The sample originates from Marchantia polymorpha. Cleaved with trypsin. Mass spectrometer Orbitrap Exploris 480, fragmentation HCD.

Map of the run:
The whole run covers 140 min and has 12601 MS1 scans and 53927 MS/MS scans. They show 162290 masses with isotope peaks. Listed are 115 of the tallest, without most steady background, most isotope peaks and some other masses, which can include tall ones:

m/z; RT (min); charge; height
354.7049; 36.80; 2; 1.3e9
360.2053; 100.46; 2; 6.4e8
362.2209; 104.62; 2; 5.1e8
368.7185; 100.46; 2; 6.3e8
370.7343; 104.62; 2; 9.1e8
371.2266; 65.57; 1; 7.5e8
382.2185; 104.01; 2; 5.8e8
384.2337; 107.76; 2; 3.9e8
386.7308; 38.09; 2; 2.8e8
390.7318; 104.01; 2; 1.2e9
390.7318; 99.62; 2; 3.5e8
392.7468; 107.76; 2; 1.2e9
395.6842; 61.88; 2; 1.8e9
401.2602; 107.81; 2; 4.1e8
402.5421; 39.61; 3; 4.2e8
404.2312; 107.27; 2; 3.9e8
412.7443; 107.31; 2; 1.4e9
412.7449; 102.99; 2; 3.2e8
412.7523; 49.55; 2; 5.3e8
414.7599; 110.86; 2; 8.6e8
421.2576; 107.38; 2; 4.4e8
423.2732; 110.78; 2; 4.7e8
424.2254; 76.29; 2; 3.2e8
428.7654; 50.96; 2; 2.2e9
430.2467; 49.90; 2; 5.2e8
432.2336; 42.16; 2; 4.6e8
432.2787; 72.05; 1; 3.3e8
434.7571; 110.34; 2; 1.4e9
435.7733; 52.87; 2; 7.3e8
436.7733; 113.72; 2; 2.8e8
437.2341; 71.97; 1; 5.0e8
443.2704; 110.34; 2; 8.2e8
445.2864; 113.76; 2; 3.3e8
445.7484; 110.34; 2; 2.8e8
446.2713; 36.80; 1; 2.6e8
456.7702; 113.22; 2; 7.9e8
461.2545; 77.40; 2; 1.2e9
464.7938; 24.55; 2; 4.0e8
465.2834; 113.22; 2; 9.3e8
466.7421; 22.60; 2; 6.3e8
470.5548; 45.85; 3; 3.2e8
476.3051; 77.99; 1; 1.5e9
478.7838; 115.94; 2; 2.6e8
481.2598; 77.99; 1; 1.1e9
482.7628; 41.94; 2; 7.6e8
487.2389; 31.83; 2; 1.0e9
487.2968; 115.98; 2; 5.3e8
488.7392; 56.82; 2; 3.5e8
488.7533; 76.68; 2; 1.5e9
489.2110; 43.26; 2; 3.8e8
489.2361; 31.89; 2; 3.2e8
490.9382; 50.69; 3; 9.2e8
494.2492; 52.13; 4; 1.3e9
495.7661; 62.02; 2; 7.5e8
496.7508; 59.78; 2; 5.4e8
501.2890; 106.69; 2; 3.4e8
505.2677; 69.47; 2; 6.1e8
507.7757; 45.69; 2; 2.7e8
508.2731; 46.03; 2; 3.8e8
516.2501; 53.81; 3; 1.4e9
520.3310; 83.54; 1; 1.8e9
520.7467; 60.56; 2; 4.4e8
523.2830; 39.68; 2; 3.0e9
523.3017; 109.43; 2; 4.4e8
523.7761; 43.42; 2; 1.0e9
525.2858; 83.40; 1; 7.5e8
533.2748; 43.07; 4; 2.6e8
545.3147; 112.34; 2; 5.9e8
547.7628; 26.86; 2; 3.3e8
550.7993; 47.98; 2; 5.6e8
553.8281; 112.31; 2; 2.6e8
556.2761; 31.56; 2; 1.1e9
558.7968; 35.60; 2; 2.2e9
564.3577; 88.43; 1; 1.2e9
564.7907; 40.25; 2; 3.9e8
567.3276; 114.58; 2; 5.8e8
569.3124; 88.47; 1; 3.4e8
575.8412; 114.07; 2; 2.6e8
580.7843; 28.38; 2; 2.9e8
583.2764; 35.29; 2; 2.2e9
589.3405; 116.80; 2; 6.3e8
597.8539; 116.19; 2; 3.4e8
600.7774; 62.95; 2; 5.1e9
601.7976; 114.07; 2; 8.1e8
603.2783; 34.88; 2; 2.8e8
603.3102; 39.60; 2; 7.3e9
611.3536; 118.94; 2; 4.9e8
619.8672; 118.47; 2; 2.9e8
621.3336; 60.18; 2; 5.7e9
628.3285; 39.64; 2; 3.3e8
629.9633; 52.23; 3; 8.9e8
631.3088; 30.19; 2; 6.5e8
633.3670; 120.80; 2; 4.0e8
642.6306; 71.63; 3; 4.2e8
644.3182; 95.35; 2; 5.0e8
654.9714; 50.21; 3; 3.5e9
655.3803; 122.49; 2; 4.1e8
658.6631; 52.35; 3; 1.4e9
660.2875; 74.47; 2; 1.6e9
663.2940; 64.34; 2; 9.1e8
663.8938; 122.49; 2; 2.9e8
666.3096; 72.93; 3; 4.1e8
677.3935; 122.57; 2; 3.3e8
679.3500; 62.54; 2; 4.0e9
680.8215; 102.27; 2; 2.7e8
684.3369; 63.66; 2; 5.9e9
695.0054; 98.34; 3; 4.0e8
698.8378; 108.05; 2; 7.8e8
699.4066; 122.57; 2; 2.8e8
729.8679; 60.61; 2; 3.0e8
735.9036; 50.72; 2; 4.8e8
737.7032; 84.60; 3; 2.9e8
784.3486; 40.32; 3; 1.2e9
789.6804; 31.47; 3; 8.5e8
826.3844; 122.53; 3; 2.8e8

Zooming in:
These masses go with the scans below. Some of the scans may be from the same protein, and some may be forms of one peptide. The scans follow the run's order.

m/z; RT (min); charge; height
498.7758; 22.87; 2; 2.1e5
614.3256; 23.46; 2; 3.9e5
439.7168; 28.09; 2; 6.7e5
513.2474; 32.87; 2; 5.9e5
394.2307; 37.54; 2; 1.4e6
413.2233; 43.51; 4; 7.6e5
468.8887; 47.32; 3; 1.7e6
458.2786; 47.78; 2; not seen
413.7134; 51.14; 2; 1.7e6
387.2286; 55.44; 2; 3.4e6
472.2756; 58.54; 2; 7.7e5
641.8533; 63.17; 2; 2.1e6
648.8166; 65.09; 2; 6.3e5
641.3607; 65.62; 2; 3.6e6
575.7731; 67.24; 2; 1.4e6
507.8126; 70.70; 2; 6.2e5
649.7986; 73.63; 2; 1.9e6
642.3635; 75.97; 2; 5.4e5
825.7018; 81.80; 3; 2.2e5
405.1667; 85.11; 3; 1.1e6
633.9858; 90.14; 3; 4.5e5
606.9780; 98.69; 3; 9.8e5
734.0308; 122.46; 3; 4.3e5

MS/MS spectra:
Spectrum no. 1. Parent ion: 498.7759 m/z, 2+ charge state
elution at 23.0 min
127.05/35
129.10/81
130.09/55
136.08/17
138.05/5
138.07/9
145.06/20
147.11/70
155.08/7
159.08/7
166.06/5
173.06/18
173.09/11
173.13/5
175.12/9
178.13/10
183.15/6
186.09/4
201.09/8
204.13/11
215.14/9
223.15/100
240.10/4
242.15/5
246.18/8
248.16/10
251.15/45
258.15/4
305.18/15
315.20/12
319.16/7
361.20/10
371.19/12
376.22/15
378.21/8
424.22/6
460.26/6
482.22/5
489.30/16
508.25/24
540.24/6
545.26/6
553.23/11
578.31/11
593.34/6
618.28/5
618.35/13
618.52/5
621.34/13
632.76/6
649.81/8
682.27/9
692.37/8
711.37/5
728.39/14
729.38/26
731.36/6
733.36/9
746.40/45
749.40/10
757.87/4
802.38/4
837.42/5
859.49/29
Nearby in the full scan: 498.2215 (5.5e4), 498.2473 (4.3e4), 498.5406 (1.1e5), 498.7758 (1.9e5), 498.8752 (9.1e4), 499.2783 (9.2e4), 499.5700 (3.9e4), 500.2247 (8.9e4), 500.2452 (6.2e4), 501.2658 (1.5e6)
Best candidate: HIQELAGTK 99%
Labelled peaks: 129.10 y1-H2O | 130.09 y1-NH3 | 147.11 y1 | 159.08 internal GT | 223.15 a2 | 242.15 internal IQ | 248.16 y2 | 251.15 b2 | 305.18 y3 | 361.20 b3-H2O | 371.19 internal IQE | 376.22 y4 | 489.30 y5 | 508.25 b4 | 593.34 a5 | 618.35 y6 | 621.34 b5 | 692.37 b6 | 728.39 y7-H2O | 729.38 y7-NH3 | 746.40 y7 | 749.40 b7 | 859.49 y8

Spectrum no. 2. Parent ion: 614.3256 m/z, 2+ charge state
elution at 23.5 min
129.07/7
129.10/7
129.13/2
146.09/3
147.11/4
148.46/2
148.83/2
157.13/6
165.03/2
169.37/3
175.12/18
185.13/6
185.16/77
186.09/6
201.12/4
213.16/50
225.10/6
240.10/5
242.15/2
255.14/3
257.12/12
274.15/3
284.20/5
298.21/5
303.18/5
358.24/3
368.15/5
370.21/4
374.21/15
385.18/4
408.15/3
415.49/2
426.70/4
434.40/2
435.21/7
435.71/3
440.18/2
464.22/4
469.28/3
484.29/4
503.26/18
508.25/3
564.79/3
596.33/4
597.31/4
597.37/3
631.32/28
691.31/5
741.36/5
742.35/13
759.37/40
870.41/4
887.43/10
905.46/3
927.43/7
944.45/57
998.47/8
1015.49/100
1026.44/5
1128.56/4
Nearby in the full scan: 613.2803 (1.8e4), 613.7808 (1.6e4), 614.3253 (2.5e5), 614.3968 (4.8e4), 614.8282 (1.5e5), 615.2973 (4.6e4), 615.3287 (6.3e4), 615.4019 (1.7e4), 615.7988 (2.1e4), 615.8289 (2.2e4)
Best candidate: VLAGQQQEAQR 99%
Labelled peaks: 129.07 internal AG | 157.13 internal LA-CO | 175.12 y1 | 185.13 internal LA | 185.16 a2 | 186.09 internal GQ | 213.16 b2 | 242.15 internal LAG | 257.12 internal QQ | 284.20 b3 | 303.18 y2 | 370.21 internal LAGQ | 374.21 y3 | 385.18 internal QQQ | 435.21 y7-H2O^2+ | 435.71 y7-NH3^2+ | 464.22 y8-NH3^2+ | 503.26 y4 | 508.25 y9^2+ | 564.79 y10^2+ | 631.32 y5 | 741.36 y6-H2O | 742.35 y6-NH3 | 759.37 y6 | 870.41 y7-NH3 | 887.43 y7 | 927.43 y8-NH3 | 944.45 y8 | 998.47 y9-NH3 | 1015.49 y9

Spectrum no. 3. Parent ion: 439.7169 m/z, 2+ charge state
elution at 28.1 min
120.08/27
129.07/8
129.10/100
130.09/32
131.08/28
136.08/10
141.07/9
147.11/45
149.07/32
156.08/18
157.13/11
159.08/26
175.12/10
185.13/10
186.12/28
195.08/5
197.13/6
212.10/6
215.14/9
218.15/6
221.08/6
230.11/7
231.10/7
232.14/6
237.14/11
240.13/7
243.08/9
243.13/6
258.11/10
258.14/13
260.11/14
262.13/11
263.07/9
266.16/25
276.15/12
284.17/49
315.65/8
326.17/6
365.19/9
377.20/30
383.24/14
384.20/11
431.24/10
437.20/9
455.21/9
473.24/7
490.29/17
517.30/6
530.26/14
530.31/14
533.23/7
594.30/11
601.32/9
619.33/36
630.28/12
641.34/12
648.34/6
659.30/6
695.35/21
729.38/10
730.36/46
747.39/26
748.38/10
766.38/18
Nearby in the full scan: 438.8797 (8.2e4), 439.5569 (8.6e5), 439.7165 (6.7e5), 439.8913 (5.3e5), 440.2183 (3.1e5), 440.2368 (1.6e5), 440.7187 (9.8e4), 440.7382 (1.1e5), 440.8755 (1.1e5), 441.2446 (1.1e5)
Best candidate: MQELTEK 99%
Labelled peaks: 129.10 y1-H2O | 130.09 y1-NH3 | 147.11 y1 | 237.14 y4-NH3^2+ | 243.08 b2-NH3 | 258.14 y2-H2O | 260.11 b2 | 276.15 y2 | 365.19 y6-H2O^2+ | 377.20 y3 | 490.29 y4 | 601.32 y5-H2O | 619.33 y5 | 729.38 y6-H2O | 730.36 y6-NH3 | 747.39 y6
Another precursor seems to contribute: GTGKDAEQFVHK, 3+, precursor 439.56. Ions: 159.08 b2 | 284.17 y2 | 383.24 y3 | 530.26 b6 | 530.31 y4 | 659.30 b7

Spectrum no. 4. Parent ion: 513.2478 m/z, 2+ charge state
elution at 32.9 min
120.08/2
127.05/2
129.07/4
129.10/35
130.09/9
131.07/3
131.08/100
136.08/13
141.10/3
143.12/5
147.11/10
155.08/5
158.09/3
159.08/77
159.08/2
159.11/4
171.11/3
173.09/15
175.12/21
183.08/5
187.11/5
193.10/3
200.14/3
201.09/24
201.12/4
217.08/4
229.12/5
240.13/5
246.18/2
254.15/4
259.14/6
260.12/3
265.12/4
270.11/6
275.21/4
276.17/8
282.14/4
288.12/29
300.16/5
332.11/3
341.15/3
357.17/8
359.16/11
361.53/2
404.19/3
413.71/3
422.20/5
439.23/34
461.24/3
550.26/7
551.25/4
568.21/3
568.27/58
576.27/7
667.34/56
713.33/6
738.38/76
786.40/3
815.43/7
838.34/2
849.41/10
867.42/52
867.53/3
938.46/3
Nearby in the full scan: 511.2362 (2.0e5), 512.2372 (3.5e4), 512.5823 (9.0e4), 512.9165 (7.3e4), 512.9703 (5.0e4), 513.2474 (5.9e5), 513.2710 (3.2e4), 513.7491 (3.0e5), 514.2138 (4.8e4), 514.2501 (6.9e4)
Best candidate: SAEAVEYTR 99%
Labelled peaks: 131.08 a2 | 136.08 immonium Y | 143.12 internal AV-CO | 158.09 y1-NH3 | 159.08 b2 | 171.11 internal AV | 173.09 internal AE-CO | 175.12 y1 | 183.08 internal AE-H2O | 201.09 internal AE | 201.12 internal VE-CO | 229.12 internal VE | 259.14 y2-NH3 | 260.12 a3 | 265.12 internal YT | 270.11 b3-H2O | 276.17 y2 | 282.14 internal EAV-H2O | 288.12 b3 | 300.16 internal EAV | 341.15 b4-H2O | 359.16 b4 | 422.20 y3-NH3 | 439.23 y3 | 550.26 y4-H2O | 551.25 y4-NH3 | 568.27 y4 | 667.34 y5 | 738.38 y6 | 849.41 y7-H2O | 867.42 y7 | 938.46 y8

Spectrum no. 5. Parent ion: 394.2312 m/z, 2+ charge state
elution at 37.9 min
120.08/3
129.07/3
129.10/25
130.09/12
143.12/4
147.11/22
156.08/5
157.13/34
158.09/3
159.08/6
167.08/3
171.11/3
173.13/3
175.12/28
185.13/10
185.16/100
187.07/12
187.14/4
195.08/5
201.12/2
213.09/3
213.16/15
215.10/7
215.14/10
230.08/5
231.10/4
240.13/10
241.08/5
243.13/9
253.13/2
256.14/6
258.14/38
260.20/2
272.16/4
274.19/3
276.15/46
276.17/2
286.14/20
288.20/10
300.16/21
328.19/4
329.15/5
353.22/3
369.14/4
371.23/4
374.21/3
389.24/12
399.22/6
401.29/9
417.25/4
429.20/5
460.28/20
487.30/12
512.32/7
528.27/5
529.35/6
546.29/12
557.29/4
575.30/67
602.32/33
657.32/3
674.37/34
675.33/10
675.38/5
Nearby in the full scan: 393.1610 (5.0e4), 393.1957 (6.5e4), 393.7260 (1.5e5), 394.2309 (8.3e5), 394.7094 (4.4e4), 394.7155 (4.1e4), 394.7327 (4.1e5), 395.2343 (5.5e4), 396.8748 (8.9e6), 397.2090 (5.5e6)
Best candidate: LVDAIEK 99%
Labelled peaks: 129.10 y1-H2O | 130.09 y1-NH3 | 147.11 y1 | 157.13 internal AI-CO | 159.08 internal DA-CO | 185.13 internal AI | 185.16 a2 | 187.07 internal DA | 213.16 b2 | 215.10 internal VD | 215.14 internal IE-CO | 243.13 internal IE | 258.14 y2-H2O | 276.15 y2 | 286.14 internal VDA | 300.16 internal DAI | 328.19 b3 | 371.23 y3-H2O | 389.24 y3 | 399.22 b4 | 429.20 internal DAIE | 460.28 y4 | 557.29 y5-H2O | 575.30 y5 | 674.37 y6

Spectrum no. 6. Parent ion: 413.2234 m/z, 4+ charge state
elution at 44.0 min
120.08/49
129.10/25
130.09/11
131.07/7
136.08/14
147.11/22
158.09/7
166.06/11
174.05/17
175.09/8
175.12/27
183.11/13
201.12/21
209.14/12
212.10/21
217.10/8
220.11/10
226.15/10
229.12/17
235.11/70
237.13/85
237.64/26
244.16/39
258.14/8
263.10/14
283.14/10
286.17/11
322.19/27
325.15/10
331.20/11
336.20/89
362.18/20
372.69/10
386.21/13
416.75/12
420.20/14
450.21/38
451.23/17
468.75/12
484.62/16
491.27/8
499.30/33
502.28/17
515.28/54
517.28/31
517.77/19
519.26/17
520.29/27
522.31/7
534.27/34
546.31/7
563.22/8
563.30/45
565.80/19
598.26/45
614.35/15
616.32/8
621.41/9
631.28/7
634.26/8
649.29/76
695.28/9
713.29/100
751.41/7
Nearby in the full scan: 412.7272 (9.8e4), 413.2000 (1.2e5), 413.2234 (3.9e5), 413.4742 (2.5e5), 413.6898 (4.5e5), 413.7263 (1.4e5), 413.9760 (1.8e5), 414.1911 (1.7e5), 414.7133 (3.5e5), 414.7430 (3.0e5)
Best candidate: VHVPSPPNAHVPSSPK 99%
Labelled peaks: 129.10 y1-H2O | 130.09 y1-NH3 | 147.11 y1 | 209.14 a2 | 226.15 y2-H2O | 237.13 b2 | 244.16 y2 | 258.14 y5^2+ | 283.14 internal PNA | 331.20 y3 | 336.20 b3 | 420.20 internal PNAH | 468.75 y9^2+ | 502.28 b5-H2O | 515.28 y5 | 519.26 internal PNAHV | 520.29 b5 | 565.80 y11^2+ | 614.35 y6 | 616.32 internal PPNAHV | 751.41 y7

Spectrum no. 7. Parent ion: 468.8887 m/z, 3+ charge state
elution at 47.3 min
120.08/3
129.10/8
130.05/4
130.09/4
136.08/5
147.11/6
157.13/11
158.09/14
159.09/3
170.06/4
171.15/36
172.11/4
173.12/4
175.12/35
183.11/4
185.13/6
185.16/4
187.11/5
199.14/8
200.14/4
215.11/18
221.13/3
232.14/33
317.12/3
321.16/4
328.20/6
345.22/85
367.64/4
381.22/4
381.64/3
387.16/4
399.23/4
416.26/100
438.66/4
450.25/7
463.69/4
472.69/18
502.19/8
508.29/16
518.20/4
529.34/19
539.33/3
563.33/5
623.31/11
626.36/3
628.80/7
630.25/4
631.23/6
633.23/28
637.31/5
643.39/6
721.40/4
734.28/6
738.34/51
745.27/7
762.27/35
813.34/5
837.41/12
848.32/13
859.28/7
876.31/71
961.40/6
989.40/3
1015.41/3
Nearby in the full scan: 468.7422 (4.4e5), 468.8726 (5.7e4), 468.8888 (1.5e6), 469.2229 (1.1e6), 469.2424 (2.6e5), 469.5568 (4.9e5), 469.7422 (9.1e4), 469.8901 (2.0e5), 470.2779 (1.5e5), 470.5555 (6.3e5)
Best candidate: MDRDDENLALGR 99%
Labelled peaks: 157.13 internal LA-CO | 158.09 y1-NH3 | 173.12 y3^2+ | 175.12 y1 | 185.13 internal LA | 215.11 y2-NH3 | 232.14 y2 | 317.12 b5^2+ | 328.20 y3-NH3 | 345.22 y3 | 381.64 b6^2+ | 387.16 internal DRD | 399.23 y4-NH3 | 416.26 y4 | 438.66 b7^2+ | 502.19 internal DRDD | 518.20 b4 | 529.34 y5 | 626.36 y6-NH3 | 628.80 y11-NH3^2+ | 633.23 b5 | 637.31 y11^2+ | 643.39 y6 | 734.28 a6 | 762.27 b6 | 848.32 a7 | 859.28 b7-NH3 | 876.31 b7 | 961.40 a8 | 989.40 b8
Another precursor seems to contribute: VVDDGLYR, 2+, precursor 468.74. Ions: 199.14 b2 | 508.29 y4 | 623.31 y5 | 738.34 y6 | 837.41 y7

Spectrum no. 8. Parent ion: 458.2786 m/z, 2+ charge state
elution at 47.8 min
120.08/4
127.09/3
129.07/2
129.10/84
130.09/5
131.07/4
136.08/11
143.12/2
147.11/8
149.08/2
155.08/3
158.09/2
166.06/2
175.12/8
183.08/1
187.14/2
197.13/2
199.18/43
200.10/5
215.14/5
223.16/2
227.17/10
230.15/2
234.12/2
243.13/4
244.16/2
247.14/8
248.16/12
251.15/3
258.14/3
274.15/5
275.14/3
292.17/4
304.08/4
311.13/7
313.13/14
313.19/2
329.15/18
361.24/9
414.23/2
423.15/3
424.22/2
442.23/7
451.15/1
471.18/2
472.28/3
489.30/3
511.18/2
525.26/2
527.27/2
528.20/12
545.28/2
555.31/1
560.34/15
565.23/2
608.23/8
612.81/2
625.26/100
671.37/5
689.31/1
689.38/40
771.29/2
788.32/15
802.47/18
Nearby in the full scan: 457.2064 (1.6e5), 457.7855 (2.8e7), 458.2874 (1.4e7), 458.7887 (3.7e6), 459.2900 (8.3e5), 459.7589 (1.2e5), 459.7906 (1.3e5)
Best candidate: LLEAQITK 99%
Labelled peaks: 129.10 y1-H2O | 130.09 y1-NH3 | 147.11 y1 | 199.18 a2 | 227.17 b2 | 230.15 y2-H2O | 248.16 y2 | 311.13 internal EAQ-H2O | 313.19 internal AQI | 329.15 internal EAQ | 361.24 y3 | 414.23 internal AQIT | 442.23 internal LEAQ | 472.28 y4-NH3 | 489.30 y4 | 555.31 b5 | 560.34 y5 | 671.37 y6-H2O | 689.38 y6 | 802.47 y7
Another precursor seems to contribute: KYPGC(mmts)FR, 2+, precursor 458.71. Ions: 175.12 y1 | 292.17 b2 | 471.18 y3 | 528.20 y4 | 625.26 y5 | 788.32 y6

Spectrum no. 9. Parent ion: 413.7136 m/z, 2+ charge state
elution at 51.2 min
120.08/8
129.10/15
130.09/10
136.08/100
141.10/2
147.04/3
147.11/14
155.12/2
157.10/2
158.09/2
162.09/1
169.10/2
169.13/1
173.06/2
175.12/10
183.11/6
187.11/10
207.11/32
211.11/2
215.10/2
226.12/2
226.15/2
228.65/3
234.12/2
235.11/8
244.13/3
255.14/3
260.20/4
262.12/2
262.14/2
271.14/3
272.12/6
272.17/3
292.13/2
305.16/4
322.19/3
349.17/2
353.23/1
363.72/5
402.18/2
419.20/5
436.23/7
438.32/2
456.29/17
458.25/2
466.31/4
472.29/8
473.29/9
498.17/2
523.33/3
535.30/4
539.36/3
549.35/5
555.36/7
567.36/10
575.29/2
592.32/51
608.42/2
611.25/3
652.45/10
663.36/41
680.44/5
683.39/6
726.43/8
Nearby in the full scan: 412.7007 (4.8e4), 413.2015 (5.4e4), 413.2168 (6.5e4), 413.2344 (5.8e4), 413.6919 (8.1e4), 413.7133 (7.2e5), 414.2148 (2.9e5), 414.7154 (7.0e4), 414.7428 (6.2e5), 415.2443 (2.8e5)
Best candidate: YAGVNFR 99%
Labelled peaks: 120.08 immonium F | 129.10 internal GV-CO | 136.08 immonium Y | 157.10 internal GV | 158.09 y1-NH3 | 175.12 y1 | 207.11 a2 | 234.12 internal NF-CO | 235.11 b2 | 262.12 internal NF | 271.14 internal GVN | 292.13 b3 | 305.16 y2-NH3 | 322.19 y2 | 419.20 y3-NH3 | 436.23 y3 | 535.30 y4 | 575.29 y5-NH3 | 592.32 y5 | 663.36 y6

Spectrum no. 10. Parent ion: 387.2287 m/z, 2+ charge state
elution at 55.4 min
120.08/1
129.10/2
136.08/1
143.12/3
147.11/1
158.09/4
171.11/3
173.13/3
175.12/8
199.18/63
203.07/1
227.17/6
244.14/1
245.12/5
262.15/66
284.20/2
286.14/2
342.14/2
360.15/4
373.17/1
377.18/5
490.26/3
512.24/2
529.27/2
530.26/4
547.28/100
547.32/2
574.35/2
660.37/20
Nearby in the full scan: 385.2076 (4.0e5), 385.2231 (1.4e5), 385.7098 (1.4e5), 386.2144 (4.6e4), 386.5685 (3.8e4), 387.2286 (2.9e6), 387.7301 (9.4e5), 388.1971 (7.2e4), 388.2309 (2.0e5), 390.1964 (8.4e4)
Best candidate: LIGLDSR 99%
Labelled peaks: 143.12 internal IG-CO | 158.09 y1-NH3 | 171.11 internal IG | 175.12 y1 | 199.18 a2 | 203.07 internal DS | 227.17 b2 | 244.14 y2-H2O | 245.12 y2-NH3 | 262.15 y2 | 284.20 b3 | 286.14 internal GLD | 360.15 y3-NH3 | 373.17 internal GLDS | 377.18 y3 | 490.26 y4 | 529.27 y5-H2O | 530.26 y5-NH3 | 547.28 y5 | 660.37 y6

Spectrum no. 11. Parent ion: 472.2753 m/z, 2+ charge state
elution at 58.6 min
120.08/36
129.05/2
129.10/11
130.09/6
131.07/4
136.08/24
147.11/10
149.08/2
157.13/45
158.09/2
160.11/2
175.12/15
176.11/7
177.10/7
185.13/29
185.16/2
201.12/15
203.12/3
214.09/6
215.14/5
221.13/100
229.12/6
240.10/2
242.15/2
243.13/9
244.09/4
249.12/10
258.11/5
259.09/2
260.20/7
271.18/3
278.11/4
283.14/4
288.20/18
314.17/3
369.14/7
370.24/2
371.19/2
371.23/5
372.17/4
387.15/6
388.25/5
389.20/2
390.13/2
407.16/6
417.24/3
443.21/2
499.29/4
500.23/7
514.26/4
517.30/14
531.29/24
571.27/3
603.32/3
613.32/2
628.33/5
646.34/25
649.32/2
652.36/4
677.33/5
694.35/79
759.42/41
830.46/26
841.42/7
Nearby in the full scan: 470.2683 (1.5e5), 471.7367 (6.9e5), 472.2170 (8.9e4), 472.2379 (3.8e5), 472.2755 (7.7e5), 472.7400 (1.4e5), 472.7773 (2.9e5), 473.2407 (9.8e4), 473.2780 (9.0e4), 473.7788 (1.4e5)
Best candidate: LALEEQLK 99%
Labelled peaks: 129.10 y1-H2O | 130.09 y1-NH3 | 147.11 y1 | 157.13 a2 | 185.13 b2 | 260.20 y2 | 314.17 internal ALE | 369.14 internal EEQ-H2O | 370.24 y3-H2O | 371.19 internal EQL | 371.23 y3-NH3 | 372.17 internal LEE | 387.15 internal EEQ | 388.25 y3 | 443.21 internal ALEE | 499.29 y4-H2O | 500.23 internal LEEQ | 517.30 y4 | 628.33 y5-H2O | 646.34 y5 | 759.42 y6 | 830.46 y7

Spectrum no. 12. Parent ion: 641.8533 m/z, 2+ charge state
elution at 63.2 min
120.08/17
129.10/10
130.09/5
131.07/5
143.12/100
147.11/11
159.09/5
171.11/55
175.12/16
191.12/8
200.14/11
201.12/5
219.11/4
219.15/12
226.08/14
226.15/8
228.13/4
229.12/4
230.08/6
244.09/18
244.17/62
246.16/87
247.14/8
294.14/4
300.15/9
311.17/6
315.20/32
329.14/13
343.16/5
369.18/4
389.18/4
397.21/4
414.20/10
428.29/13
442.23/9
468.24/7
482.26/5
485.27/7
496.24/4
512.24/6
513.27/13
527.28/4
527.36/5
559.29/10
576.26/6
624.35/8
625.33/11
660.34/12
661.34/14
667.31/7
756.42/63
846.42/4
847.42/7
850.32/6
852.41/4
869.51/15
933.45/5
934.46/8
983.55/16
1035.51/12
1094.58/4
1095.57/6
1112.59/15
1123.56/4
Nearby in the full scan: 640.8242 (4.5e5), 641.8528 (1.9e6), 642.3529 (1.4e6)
Best candidate: AVENINN(deam)VLAPK 55%; alternatively AVENIN(deam)NVLAPK 40%
The doubt is over which residue is modified.
Labelled peaks, taking the likeliest candidate: 129.10 y1-H2O | 130.09 y1-NH3 | 143.12 a2 | 147.11 y1 | 171.11 b2 | 200.14 internal NI-CO | 201.12 internal VE-CO | 226.08 internal EN-H2O | 226.15 y2-H2O | 228.13 internal NI | 229.12 internal VE | 230.08 internal NN(deam) | 244.09 internal EN | 244.17 y2 | 300.15 b3 | 315.20 y3 | 329.14 internal NN(deam)V | 343.16 internal VEN | 414.20 b4 | 428.29 y4 | 442.23 internal INN(deam)V | 527.28 b5 | 527.36 y5 | 756.42 y7 | 869.51 y8 | 983.55 y9 | 1094.58 y10-H2O | 1095.57 y10-NH3 | 1112.59 y10

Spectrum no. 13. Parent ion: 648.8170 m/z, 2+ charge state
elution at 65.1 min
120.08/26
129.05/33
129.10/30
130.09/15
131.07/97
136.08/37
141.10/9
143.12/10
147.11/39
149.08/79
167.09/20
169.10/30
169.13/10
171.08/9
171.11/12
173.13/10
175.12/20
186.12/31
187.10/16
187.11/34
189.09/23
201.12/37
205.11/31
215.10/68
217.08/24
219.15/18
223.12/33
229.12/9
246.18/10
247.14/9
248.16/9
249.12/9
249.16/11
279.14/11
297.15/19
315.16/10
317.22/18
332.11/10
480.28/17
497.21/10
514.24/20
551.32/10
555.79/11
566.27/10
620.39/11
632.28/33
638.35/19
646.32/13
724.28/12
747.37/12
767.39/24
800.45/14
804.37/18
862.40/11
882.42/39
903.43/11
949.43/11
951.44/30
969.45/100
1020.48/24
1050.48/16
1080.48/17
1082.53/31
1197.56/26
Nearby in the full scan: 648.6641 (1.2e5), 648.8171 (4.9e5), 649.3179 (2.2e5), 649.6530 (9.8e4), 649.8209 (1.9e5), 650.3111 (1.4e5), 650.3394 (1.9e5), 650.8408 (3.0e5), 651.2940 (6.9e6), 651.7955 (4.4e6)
Best candidate: VDLSDESAYAVK 99%
Labelled peaks: 129.10 y1-H2O | 130.09 y1-NH3 | 136.08 immonium Y | 147.11 y1 | 187.11 a2 | 215.10 b2 | 246.18 y2 | 317.22 y3 | 332.11 internal SDE | 480.28 y4 | 551.32 y5 | 638.35 y6 | 767.39 y7 | 882.42 y8 | 951.44 y9-H2O | 969.45 y9 | 1082.53 y10 | 1197.56 y11

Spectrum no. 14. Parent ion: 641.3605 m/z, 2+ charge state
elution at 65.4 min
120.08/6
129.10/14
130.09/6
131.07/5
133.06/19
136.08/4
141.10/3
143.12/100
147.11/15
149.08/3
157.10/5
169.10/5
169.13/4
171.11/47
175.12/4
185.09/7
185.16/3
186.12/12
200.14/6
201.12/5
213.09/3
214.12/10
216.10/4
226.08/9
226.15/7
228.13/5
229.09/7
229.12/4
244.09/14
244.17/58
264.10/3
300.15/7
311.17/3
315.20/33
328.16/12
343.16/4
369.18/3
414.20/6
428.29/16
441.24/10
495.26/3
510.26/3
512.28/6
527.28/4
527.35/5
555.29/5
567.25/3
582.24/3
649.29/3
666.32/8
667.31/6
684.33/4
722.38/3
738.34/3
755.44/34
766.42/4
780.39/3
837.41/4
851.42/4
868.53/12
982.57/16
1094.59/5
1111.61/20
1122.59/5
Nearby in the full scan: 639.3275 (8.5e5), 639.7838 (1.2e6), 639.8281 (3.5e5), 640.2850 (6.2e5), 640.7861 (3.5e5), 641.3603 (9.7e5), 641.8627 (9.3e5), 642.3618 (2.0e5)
Best candidate: AVENINNVLAPK 99%
Labelled peaks: 129.10 y1-H2O | 130.09 y1-NH3 | 141.10 internal AP-CO | 143.12 a2 | 147.11 y1 | 169.10 internal AP | 171.11 b2 | 186.12 internal NV-CO | 200.14 internal NI-CO | 201.12 internal VE-CO | 214.12 internal NV | 216.10 internal EN-CO | 226.08 internal EN-H2O | 226.15 y2-H2O | 228.13 internal NI | 229.09 internal NN | 229.12 internal VE | 244.09 internal EN | 244.17 y2 | 300.15 b3 | 315.20 y3 | 328.16 internal NNV | 343.16 internal VEN | 414.20 b4 | 428.29 y4 | 441.24 internal INNV | 510.26 b5-NH3 | 527.28 b5 | 527.35 y5 | 738.34 b7-NH3 | 755.44 y7 | 837.41 b8-NH3 | 868.53 y8 | 982.57 y9 | 1111.61 y10

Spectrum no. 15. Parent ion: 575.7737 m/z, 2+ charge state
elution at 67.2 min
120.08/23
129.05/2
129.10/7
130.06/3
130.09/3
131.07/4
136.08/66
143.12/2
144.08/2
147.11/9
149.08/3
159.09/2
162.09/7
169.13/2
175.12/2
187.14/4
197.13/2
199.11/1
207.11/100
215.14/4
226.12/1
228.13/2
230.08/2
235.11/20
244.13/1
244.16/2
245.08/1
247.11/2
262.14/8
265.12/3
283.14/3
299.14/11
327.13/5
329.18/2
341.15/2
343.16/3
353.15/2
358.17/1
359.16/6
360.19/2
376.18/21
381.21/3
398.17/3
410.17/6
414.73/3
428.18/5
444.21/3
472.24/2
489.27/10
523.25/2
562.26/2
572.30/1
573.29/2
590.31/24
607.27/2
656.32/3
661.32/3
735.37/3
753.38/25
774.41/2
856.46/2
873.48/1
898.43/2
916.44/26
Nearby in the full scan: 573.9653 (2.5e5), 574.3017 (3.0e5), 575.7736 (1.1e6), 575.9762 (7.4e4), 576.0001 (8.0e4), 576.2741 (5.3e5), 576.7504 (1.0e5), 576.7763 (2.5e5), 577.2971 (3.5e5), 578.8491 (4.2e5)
Best candidate: SFYYTINDK 99%
Labelled peaks: 120.08 immonium F | 129.10 y1-H2O | 130.09 y1-NH3 | 136.08 immonium Y | 147.11 y1 | 187.14 internal TI-CO | 197.13 internal TI-H2O | 207.11 a2 | 215.14 internal TI | 228.13 internal IN | 230.08 internal ND | 235.11 b2 | 244.13 y2-H2O | 247.11 internal YT-H2O | 262.14 y2 | 265.12 internal YT | 299.14 internal YY-CO | 327.13 internal YY | 329.18 internal TIN | 343.16 internal IND | 358.17 y3-H2O | 359.16 y3-NH3 | 376.18 y3 | 398.17 b3 | 410.17 internal YYT-H2O | 428.18 internal YYT | 444.21 internal TIND | 472.24 y4-NH3 | 489.27 y4 | 523.25 y8-H2O^2+ | 572.30 y5-H2O | 573.29 y5-NH3 | 590.31 y5 | 735.37 y6-H2O | 753.38 y6 | 898.43 y7-H2O | 916.44 y7

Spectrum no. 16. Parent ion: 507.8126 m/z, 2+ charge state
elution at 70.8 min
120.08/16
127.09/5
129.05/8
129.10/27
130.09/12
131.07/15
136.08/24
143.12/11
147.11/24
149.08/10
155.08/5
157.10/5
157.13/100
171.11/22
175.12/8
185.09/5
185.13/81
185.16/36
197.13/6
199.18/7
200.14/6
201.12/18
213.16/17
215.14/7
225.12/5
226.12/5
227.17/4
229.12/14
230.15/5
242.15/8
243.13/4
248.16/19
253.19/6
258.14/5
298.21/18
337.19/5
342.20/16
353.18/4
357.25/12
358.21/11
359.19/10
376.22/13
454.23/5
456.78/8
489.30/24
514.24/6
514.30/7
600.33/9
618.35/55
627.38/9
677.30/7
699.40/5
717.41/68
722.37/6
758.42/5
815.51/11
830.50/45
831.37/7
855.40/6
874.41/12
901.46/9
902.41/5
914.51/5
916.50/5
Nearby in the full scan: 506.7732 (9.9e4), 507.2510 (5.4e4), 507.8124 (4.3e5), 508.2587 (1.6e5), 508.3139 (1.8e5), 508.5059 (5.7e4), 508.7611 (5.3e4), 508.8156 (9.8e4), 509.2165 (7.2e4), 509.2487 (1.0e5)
Best candidate: ALLVELQTK 99%
Labelled peaks: 129.10 y1-H2O | 130.09 y1-NH3 | 147.11 y1 | 157.13 a2 | 185.13 b2 | 185.16 internal LV-CO | 199.18 internal LL-CO | 201.12 internal VE-CO | 213.16 internal LV | 215.14 internal EL-CO | 225.12 internal EL-H2O | 227.17 internal LL | 229.12 internal VE | 230.15 y2-H2O | 242.15 internal LQ | 243.13 internal EL | 248.16 y2 | 298.21 b3 | 342.20 internal LVE | 358.21 y3-H2O | 359.19 y3-NH3 | 376.22 y3 | 489.30 y4 | 600.33 y5-H2O | 618.35 y5 | 699.40 y6-H2O | 717.41 y6 | 830.50 y7

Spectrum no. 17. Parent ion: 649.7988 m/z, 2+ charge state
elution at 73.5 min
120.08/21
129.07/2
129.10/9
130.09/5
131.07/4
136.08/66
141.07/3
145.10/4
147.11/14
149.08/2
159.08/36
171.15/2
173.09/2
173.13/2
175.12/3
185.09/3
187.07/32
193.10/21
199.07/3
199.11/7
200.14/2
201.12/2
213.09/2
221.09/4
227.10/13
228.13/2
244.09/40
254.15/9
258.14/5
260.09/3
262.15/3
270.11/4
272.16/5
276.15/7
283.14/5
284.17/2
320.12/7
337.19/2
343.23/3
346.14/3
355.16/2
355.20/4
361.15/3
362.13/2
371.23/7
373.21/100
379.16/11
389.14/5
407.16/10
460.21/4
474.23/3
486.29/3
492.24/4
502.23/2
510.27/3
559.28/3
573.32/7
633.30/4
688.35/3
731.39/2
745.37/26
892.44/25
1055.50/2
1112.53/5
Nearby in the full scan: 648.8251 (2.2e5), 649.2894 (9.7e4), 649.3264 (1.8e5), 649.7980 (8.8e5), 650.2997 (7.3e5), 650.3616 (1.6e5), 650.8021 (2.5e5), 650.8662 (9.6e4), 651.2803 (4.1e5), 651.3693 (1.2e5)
Best candidate: DAGYFGDSIPEK 99%
Labelled peaks: 120.08 immonium F | 129.07 internal AG | 129.10 y1-H2O | 130.09 y1-NH3 | 136.08 immonium Y | 147.11 y1 | 159.08 a2 | 173.13 internal SI-CO | 187.07 b2 | 193.10 internal GY-CO | 199.11 internal PE-CO | 201.12 internal SI | 221.09 internal GY | 227.10 internal PE | 244.09 b3 | 258.14 y2-H2O | 260.09 internal GDS | 276.15 y2 | 320.12 internal FGD | 355.20 y3-H2O | 373.21 y3 | 379.16 a4 | 389.14 b4-H2O | 407.16 b4 | 486.29 y4 | 573.32 y5 | 688.35 y6 | 745.37 y7 | 892.44 y8 | 1055.50 y9 | 1112.53 y10

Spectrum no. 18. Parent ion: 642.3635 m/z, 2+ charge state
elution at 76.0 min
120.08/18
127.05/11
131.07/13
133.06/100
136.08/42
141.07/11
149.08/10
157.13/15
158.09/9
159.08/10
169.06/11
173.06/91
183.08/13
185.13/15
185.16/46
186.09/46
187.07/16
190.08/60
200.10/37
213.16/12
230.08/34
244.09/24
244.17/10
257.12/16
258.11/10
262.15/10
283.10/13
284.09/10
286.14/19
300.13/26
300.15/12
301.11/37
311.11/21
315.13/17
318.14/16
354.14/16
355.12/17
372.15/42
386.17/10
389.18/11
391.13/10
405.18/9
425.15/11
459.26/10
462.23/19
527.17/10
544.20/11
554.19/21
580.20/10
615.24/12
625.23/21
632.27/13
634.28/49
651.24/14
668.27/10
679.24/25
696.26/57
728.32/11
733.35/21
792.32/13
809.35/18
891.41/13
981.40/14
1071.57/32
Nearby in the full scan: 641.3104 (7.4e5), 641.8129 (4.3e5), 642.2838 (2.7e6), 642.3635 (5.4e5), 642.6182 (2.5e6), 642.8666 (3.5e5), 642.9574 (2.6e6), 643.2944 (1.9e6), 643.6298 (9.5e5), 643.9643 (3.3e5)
Best candidate: no peptide assigned

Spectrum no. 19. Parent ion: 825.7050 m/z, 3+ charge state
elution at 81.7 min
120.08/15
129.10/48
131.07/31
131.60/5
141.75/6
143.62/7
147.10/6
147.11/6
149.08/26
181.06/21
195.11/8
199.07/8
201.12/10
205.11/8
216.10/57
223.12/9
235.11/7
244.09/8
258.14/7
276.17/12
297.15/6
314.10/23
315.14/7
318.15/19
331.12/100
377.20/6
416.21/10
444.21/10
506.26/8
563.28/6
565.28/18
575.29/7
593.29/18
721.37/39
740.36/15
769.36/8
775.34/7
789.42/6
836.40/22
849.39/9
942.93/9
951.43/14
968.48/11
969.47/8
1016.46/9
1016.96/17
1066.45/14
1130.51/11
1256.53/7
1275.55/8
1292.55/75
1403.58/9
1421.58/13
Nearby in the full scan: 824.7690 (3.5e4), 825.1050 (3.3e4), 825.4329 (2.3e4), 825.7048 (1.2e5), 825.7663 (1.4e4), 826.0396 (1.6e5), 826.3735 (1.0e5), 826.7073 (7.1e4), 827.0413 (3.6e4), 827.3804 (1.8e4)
Best candidate: unidentified

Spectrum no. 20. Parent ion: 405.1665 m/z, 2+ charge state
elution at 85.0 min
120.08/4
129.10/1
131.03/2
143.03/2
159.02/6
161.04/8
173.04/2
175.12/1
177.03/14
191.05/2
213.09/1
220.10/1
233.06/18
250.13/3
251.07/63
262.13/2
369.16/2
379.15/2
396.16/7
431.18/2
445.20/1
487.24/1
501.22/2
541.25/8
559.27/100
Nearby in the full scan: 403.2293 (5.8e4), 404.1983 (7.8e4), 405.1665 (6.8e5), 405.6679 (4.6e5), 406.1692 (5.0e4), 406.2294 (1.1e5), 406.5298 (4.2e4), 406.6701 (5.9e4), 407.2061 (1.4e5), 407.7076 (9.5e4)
Best candidate: no reliable match

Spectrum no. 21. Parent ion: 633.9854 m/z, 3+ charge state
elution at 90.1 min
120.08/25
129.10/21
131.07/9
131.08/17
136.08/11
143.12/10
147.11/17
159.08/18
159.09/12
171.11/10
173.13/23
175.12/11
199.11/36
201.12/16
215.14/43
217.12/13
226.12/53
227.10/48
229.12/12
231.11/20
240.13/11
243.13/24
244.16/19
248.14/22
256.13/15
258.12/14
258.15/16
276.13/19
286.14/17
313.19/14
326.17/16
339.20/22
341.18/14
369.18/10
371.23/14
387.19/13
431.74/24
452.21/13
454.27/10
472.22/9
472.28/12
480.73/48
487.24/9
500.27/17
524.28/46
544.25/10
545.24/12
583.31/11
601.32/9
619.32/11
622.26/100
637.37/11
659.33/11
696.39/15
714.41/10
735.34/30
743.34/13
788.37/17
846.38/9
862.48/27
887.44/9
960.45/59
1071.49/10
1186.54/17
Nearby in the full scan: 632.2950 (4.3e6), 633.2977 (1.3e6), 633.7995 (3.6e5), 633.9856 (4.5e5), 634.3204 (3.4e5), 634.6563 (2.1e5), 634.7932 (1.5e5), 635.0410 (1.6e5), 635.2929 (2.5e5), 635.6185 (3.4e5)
Best candidate: LESGILTPEPQIPNS(ph)PK 98%
Labelled peaks: 129.10 y1-H2O | 143.12 internal GI-CO | 147.11 y1 | 171.11 internal GI | 199.11 internal TP | 215.14 a2 | 226.12 internal PQ | 227.10 internal PE | 240.13 internal SGI-H2O | 243.13 b2 | 244.16 y2 | 258.15 internal SGI | 313.19 y3-H3PO4 | 339.20 internal PQI | 369.18 b4-H2O | 371.23 internal SGIL | 387.19 b4 | 431.74 y8-H3PO4^2+ | 452.21 internal PEPQ | 472.22 y8-NH3^2+ | 472.28 a5 | 480.73 y8^2+ | 500.27 b5 | 524.28 y5-H3PO4 | 622.26 y5 | 637.37 y6-H3PO4 | 696.39 b7-H2O | 735.34 y6 | 846.38 y7-NH3 | 862.48 y8-H3PO4 | 960.45 y8 | 1071.49 y9-H2O | 1186.54 y10

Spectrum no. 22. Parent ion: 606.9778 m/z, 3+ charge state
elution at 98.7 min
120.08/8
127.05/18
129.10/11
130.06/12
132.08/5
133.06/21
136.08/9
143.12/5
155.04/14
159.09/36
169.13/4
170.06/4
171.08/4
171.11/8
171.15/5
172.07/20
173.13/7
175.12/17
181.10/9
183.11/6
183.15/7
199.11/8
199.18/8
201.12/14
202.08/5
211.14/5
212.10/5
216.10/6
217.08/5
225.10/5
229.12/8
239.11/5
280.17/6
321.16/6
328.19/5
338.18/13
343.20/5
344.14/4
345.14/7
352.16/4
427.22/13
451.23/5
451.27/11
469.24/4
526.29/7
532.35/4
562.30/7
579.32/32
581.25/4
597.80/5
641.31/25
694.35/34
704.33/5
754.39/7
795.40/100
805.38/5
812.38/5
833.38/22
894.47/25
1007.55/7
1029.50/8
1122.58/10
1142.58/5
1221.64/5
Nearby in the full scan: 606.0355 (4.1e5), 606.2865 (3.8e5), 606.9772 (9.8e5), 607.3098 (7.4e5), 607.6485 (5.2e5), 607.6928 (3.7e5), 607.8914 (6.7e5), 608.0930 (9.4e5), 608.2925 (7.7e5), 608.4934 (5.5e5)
Best candidate: GNPTVEVDLVTDQLYR 99%
Labelled peaks: 136.08 immonium Y | 155.04 b2-NH3 | 172.07 b2 | 173.13 internal TV-CO | 175.12 y1 | 181.10 internal PT-H2O | 183.11 internal TV-H2O | 199.11 internal PT | 201.12 internal TV | 212.10 internal NP | 217.08 internal TD | 229.12 internal VE | 321.16 y2-NH3 | 328.19 internal VEV | 338.18 y2 | 344.14 internal EVD | 345.14 internal TDQ | 352.16 b4-H2O | 427.22 internal PTVE | 451.23 b5-H2O | 451.27 y3 | 469.24 b5 | 526.29 internal PTVEV | 562.30 y4-NH3 | 579.32 y4 | 581.25 b6-NH3 | 641.31 internal PTVEVD | 694.35 y5 | 795.40 y6 | 812.38 b8 | 894.47 y7 | 1007.55 y8 | 1122.58 y9 | 1221.64 y10
Another precursor seems to contribute: GIDRDFEPVLSM(ox)TPLN, 3+, precursor 607.30. Ions: 133.06 y1 | 171.11 b2 | 343.20 y3 | 704.33 b6 | 833.38 b7 | 1029.50 b9 | 1142.58 b10

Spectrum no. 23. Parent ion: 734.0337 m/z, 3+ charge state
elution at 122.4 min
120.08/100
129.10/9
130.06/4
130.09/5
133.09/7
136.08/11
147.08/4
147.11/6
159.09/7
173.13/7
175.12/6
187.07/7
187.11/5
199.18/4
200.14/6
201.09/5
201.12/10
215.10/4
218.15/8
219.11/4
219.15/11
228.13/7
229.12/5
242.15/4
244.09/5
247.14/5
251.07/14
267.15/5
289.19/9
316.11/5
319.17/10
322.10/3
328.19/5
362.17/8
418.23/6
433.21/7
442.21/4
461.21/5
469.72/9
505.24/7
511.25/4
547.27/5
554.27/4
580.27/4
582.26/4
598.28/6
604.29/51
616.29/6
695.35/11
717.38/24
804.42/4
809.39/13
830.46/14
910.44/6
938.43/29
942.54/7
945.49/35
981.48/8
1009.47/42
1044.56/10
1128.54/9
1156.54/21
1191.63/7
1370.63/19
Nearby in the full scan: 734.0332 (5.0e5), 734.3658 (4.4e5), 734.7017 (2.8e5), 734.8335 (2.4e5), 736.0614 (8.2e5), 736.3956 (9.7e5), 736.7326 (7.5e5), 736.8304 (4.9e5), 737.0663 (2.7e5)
Best candidate: FRDYLNEAFVDLLGEEAAK 99%
Labelled peaks: 120.08 immonium F | 129.10 y1-H2O | 130.09 y1-NH3 | 136.08 immonium Y | 147.11 y1 | 187.07 internal GE | 187.11 internal VD-CO | 200.14 y2-H2O | 201.09 internal EA | 201.12 y2-NH3 | 215.10 internal VD | 218.15 y2 | 219.11 internal AF | 219.15 internal FV-CO | 228.13 internal LN | 229.12 internal DL | 244.09 internal NE | 247.14 internal FV | 289.19 y3 | 316.11 internal GEE | 328.19 internal VDL | 362.17 internal FVD | 418.23 y4 | 433.21 internal AFVD | 461.21 b7-NH3^2+ | 469.72 b7^2+ | 505.24 b8^2+ | 547.27 y5 | 554.27 a4 | 582.26 b4 | 604.29 y6 | 695.35 b5 | 717.38 y7 | 809.39 b6 | 830.46 y8 | 910.44 a7 | 938.43 b7 | 945.49 y9 | 981.48 a8 | 1009.47 b8 | 1044.56 y10 | 1128.54 a9 | 1156.54 b9 | 1191.63 y11 | 1370.63 b11

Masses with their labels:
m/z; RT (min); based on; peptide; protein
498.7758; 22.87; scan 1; HIQELAGTK; phosphopyruvate hydratase (A0A176VEL9)
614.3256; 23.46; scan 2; VLAGQQQEAQR; hexokinase (A0A176VHS6)
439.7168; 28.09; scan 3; MQELTEK; Phosducin domain-containing protein (A0A176W9W9)
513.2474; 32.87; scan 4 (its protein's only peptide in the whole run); SAEAVEYTR; LUC7 related protein (A0A176WNV6) (rests on one peptide)
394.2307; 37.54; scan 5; LVDAIEK; phosphopyruvate hydratase (A0A176VEL9)
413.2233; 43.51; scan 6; VHVPSPPNAHVPSSPK; UspA domain-containing protein (A0A176VGL5)
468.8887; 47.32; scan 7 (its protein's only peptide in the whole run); MDRDDENLALGR; Sugar phosphate transporter domain-containing protein (A0A176W2Y5) (rests on one peptide)
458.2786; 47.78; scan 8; LLEAQITK; Myotubularin phosphatase domain-containing protein (A0A176W1H4)
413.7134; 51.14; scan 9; YAGVNFR; phosphopyruvate hydratase (A0A176VEL9)
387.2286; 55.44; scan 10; LIGLDSR; phosphopyruvate hydratase (A0A176VEL9)
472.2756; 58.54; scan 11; LALEEQLK; Myotubularin phosphatase domain-containing protein (A0A176W1H4)
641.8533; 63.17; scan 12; AVENINN(deam)VLAPK (site uncertain); phosphopyruvate hydratase (A0A176VEL9)
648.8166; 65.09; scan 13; VDLSDESAYAVK; UspA domain-containing protein (A0A176VGL5)
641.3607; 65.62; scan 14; AVENINNVLAPK; phosphopyruvate hydratase (A0A176VEL9)
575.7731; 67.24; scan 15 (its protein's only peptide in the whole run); SFYYTINDK; rpl32 (rests on one peptide)
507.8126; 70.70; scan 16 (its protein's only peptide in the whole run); ALLVELQTK; RING-Gid-type domain-containing protein (A0A176VJ10) (rests on one peptide)
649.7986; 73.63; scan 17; DAGYFGDSIPEK; hexokinase (A0A176VHS6)
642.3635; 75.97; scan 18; unknown; -
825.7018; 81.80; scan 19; unknown; -
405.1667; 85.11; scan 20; unknown; -
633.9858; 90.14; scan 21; LESGILTPEPQIPNS(ph)PK; UspA domain-containing protein (A0A176VGL5)
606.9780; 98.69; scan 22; GNPTVEVDLVTDQLYR; phosphopyruvate hydratase (A0A176VEL9)
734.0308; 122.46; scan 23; FRDYLNEAFVDLLGEEAAK; hexokinase (A0A176VHS6)

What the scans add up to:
- Scans 1, 5, 9, 10, 12, 14 and 22: 6 peptides of phosphopyruvate hydratase (AXG93_2839s1230, A0A176VEL9). These scans cover residues 66-81, 114-132, 180-188, 274-280 and 471-477 of its 479 residues.
- Scans 2, 17 and 23: 3 peptides of hexokinase (AXG93_4134s1080, A0A176VHS6). These scans cover residues 77-87, 384-395 and 496-514 of its 776 residues.
- Scans 6, 13 and 21: 3 peptides of UspA domain-containing protein (AXG93_2584s1430, A0A176VGL5). These scans cover residues 17-28 and 196-228 of its 253 residues.
- Scans 8 and 11: 2 peptides of Myotubularin phosphatase domain-containing protein (AXG93_4413s1000, A0A176W1H4). These scans cover residues 808-823 of its 993 residues.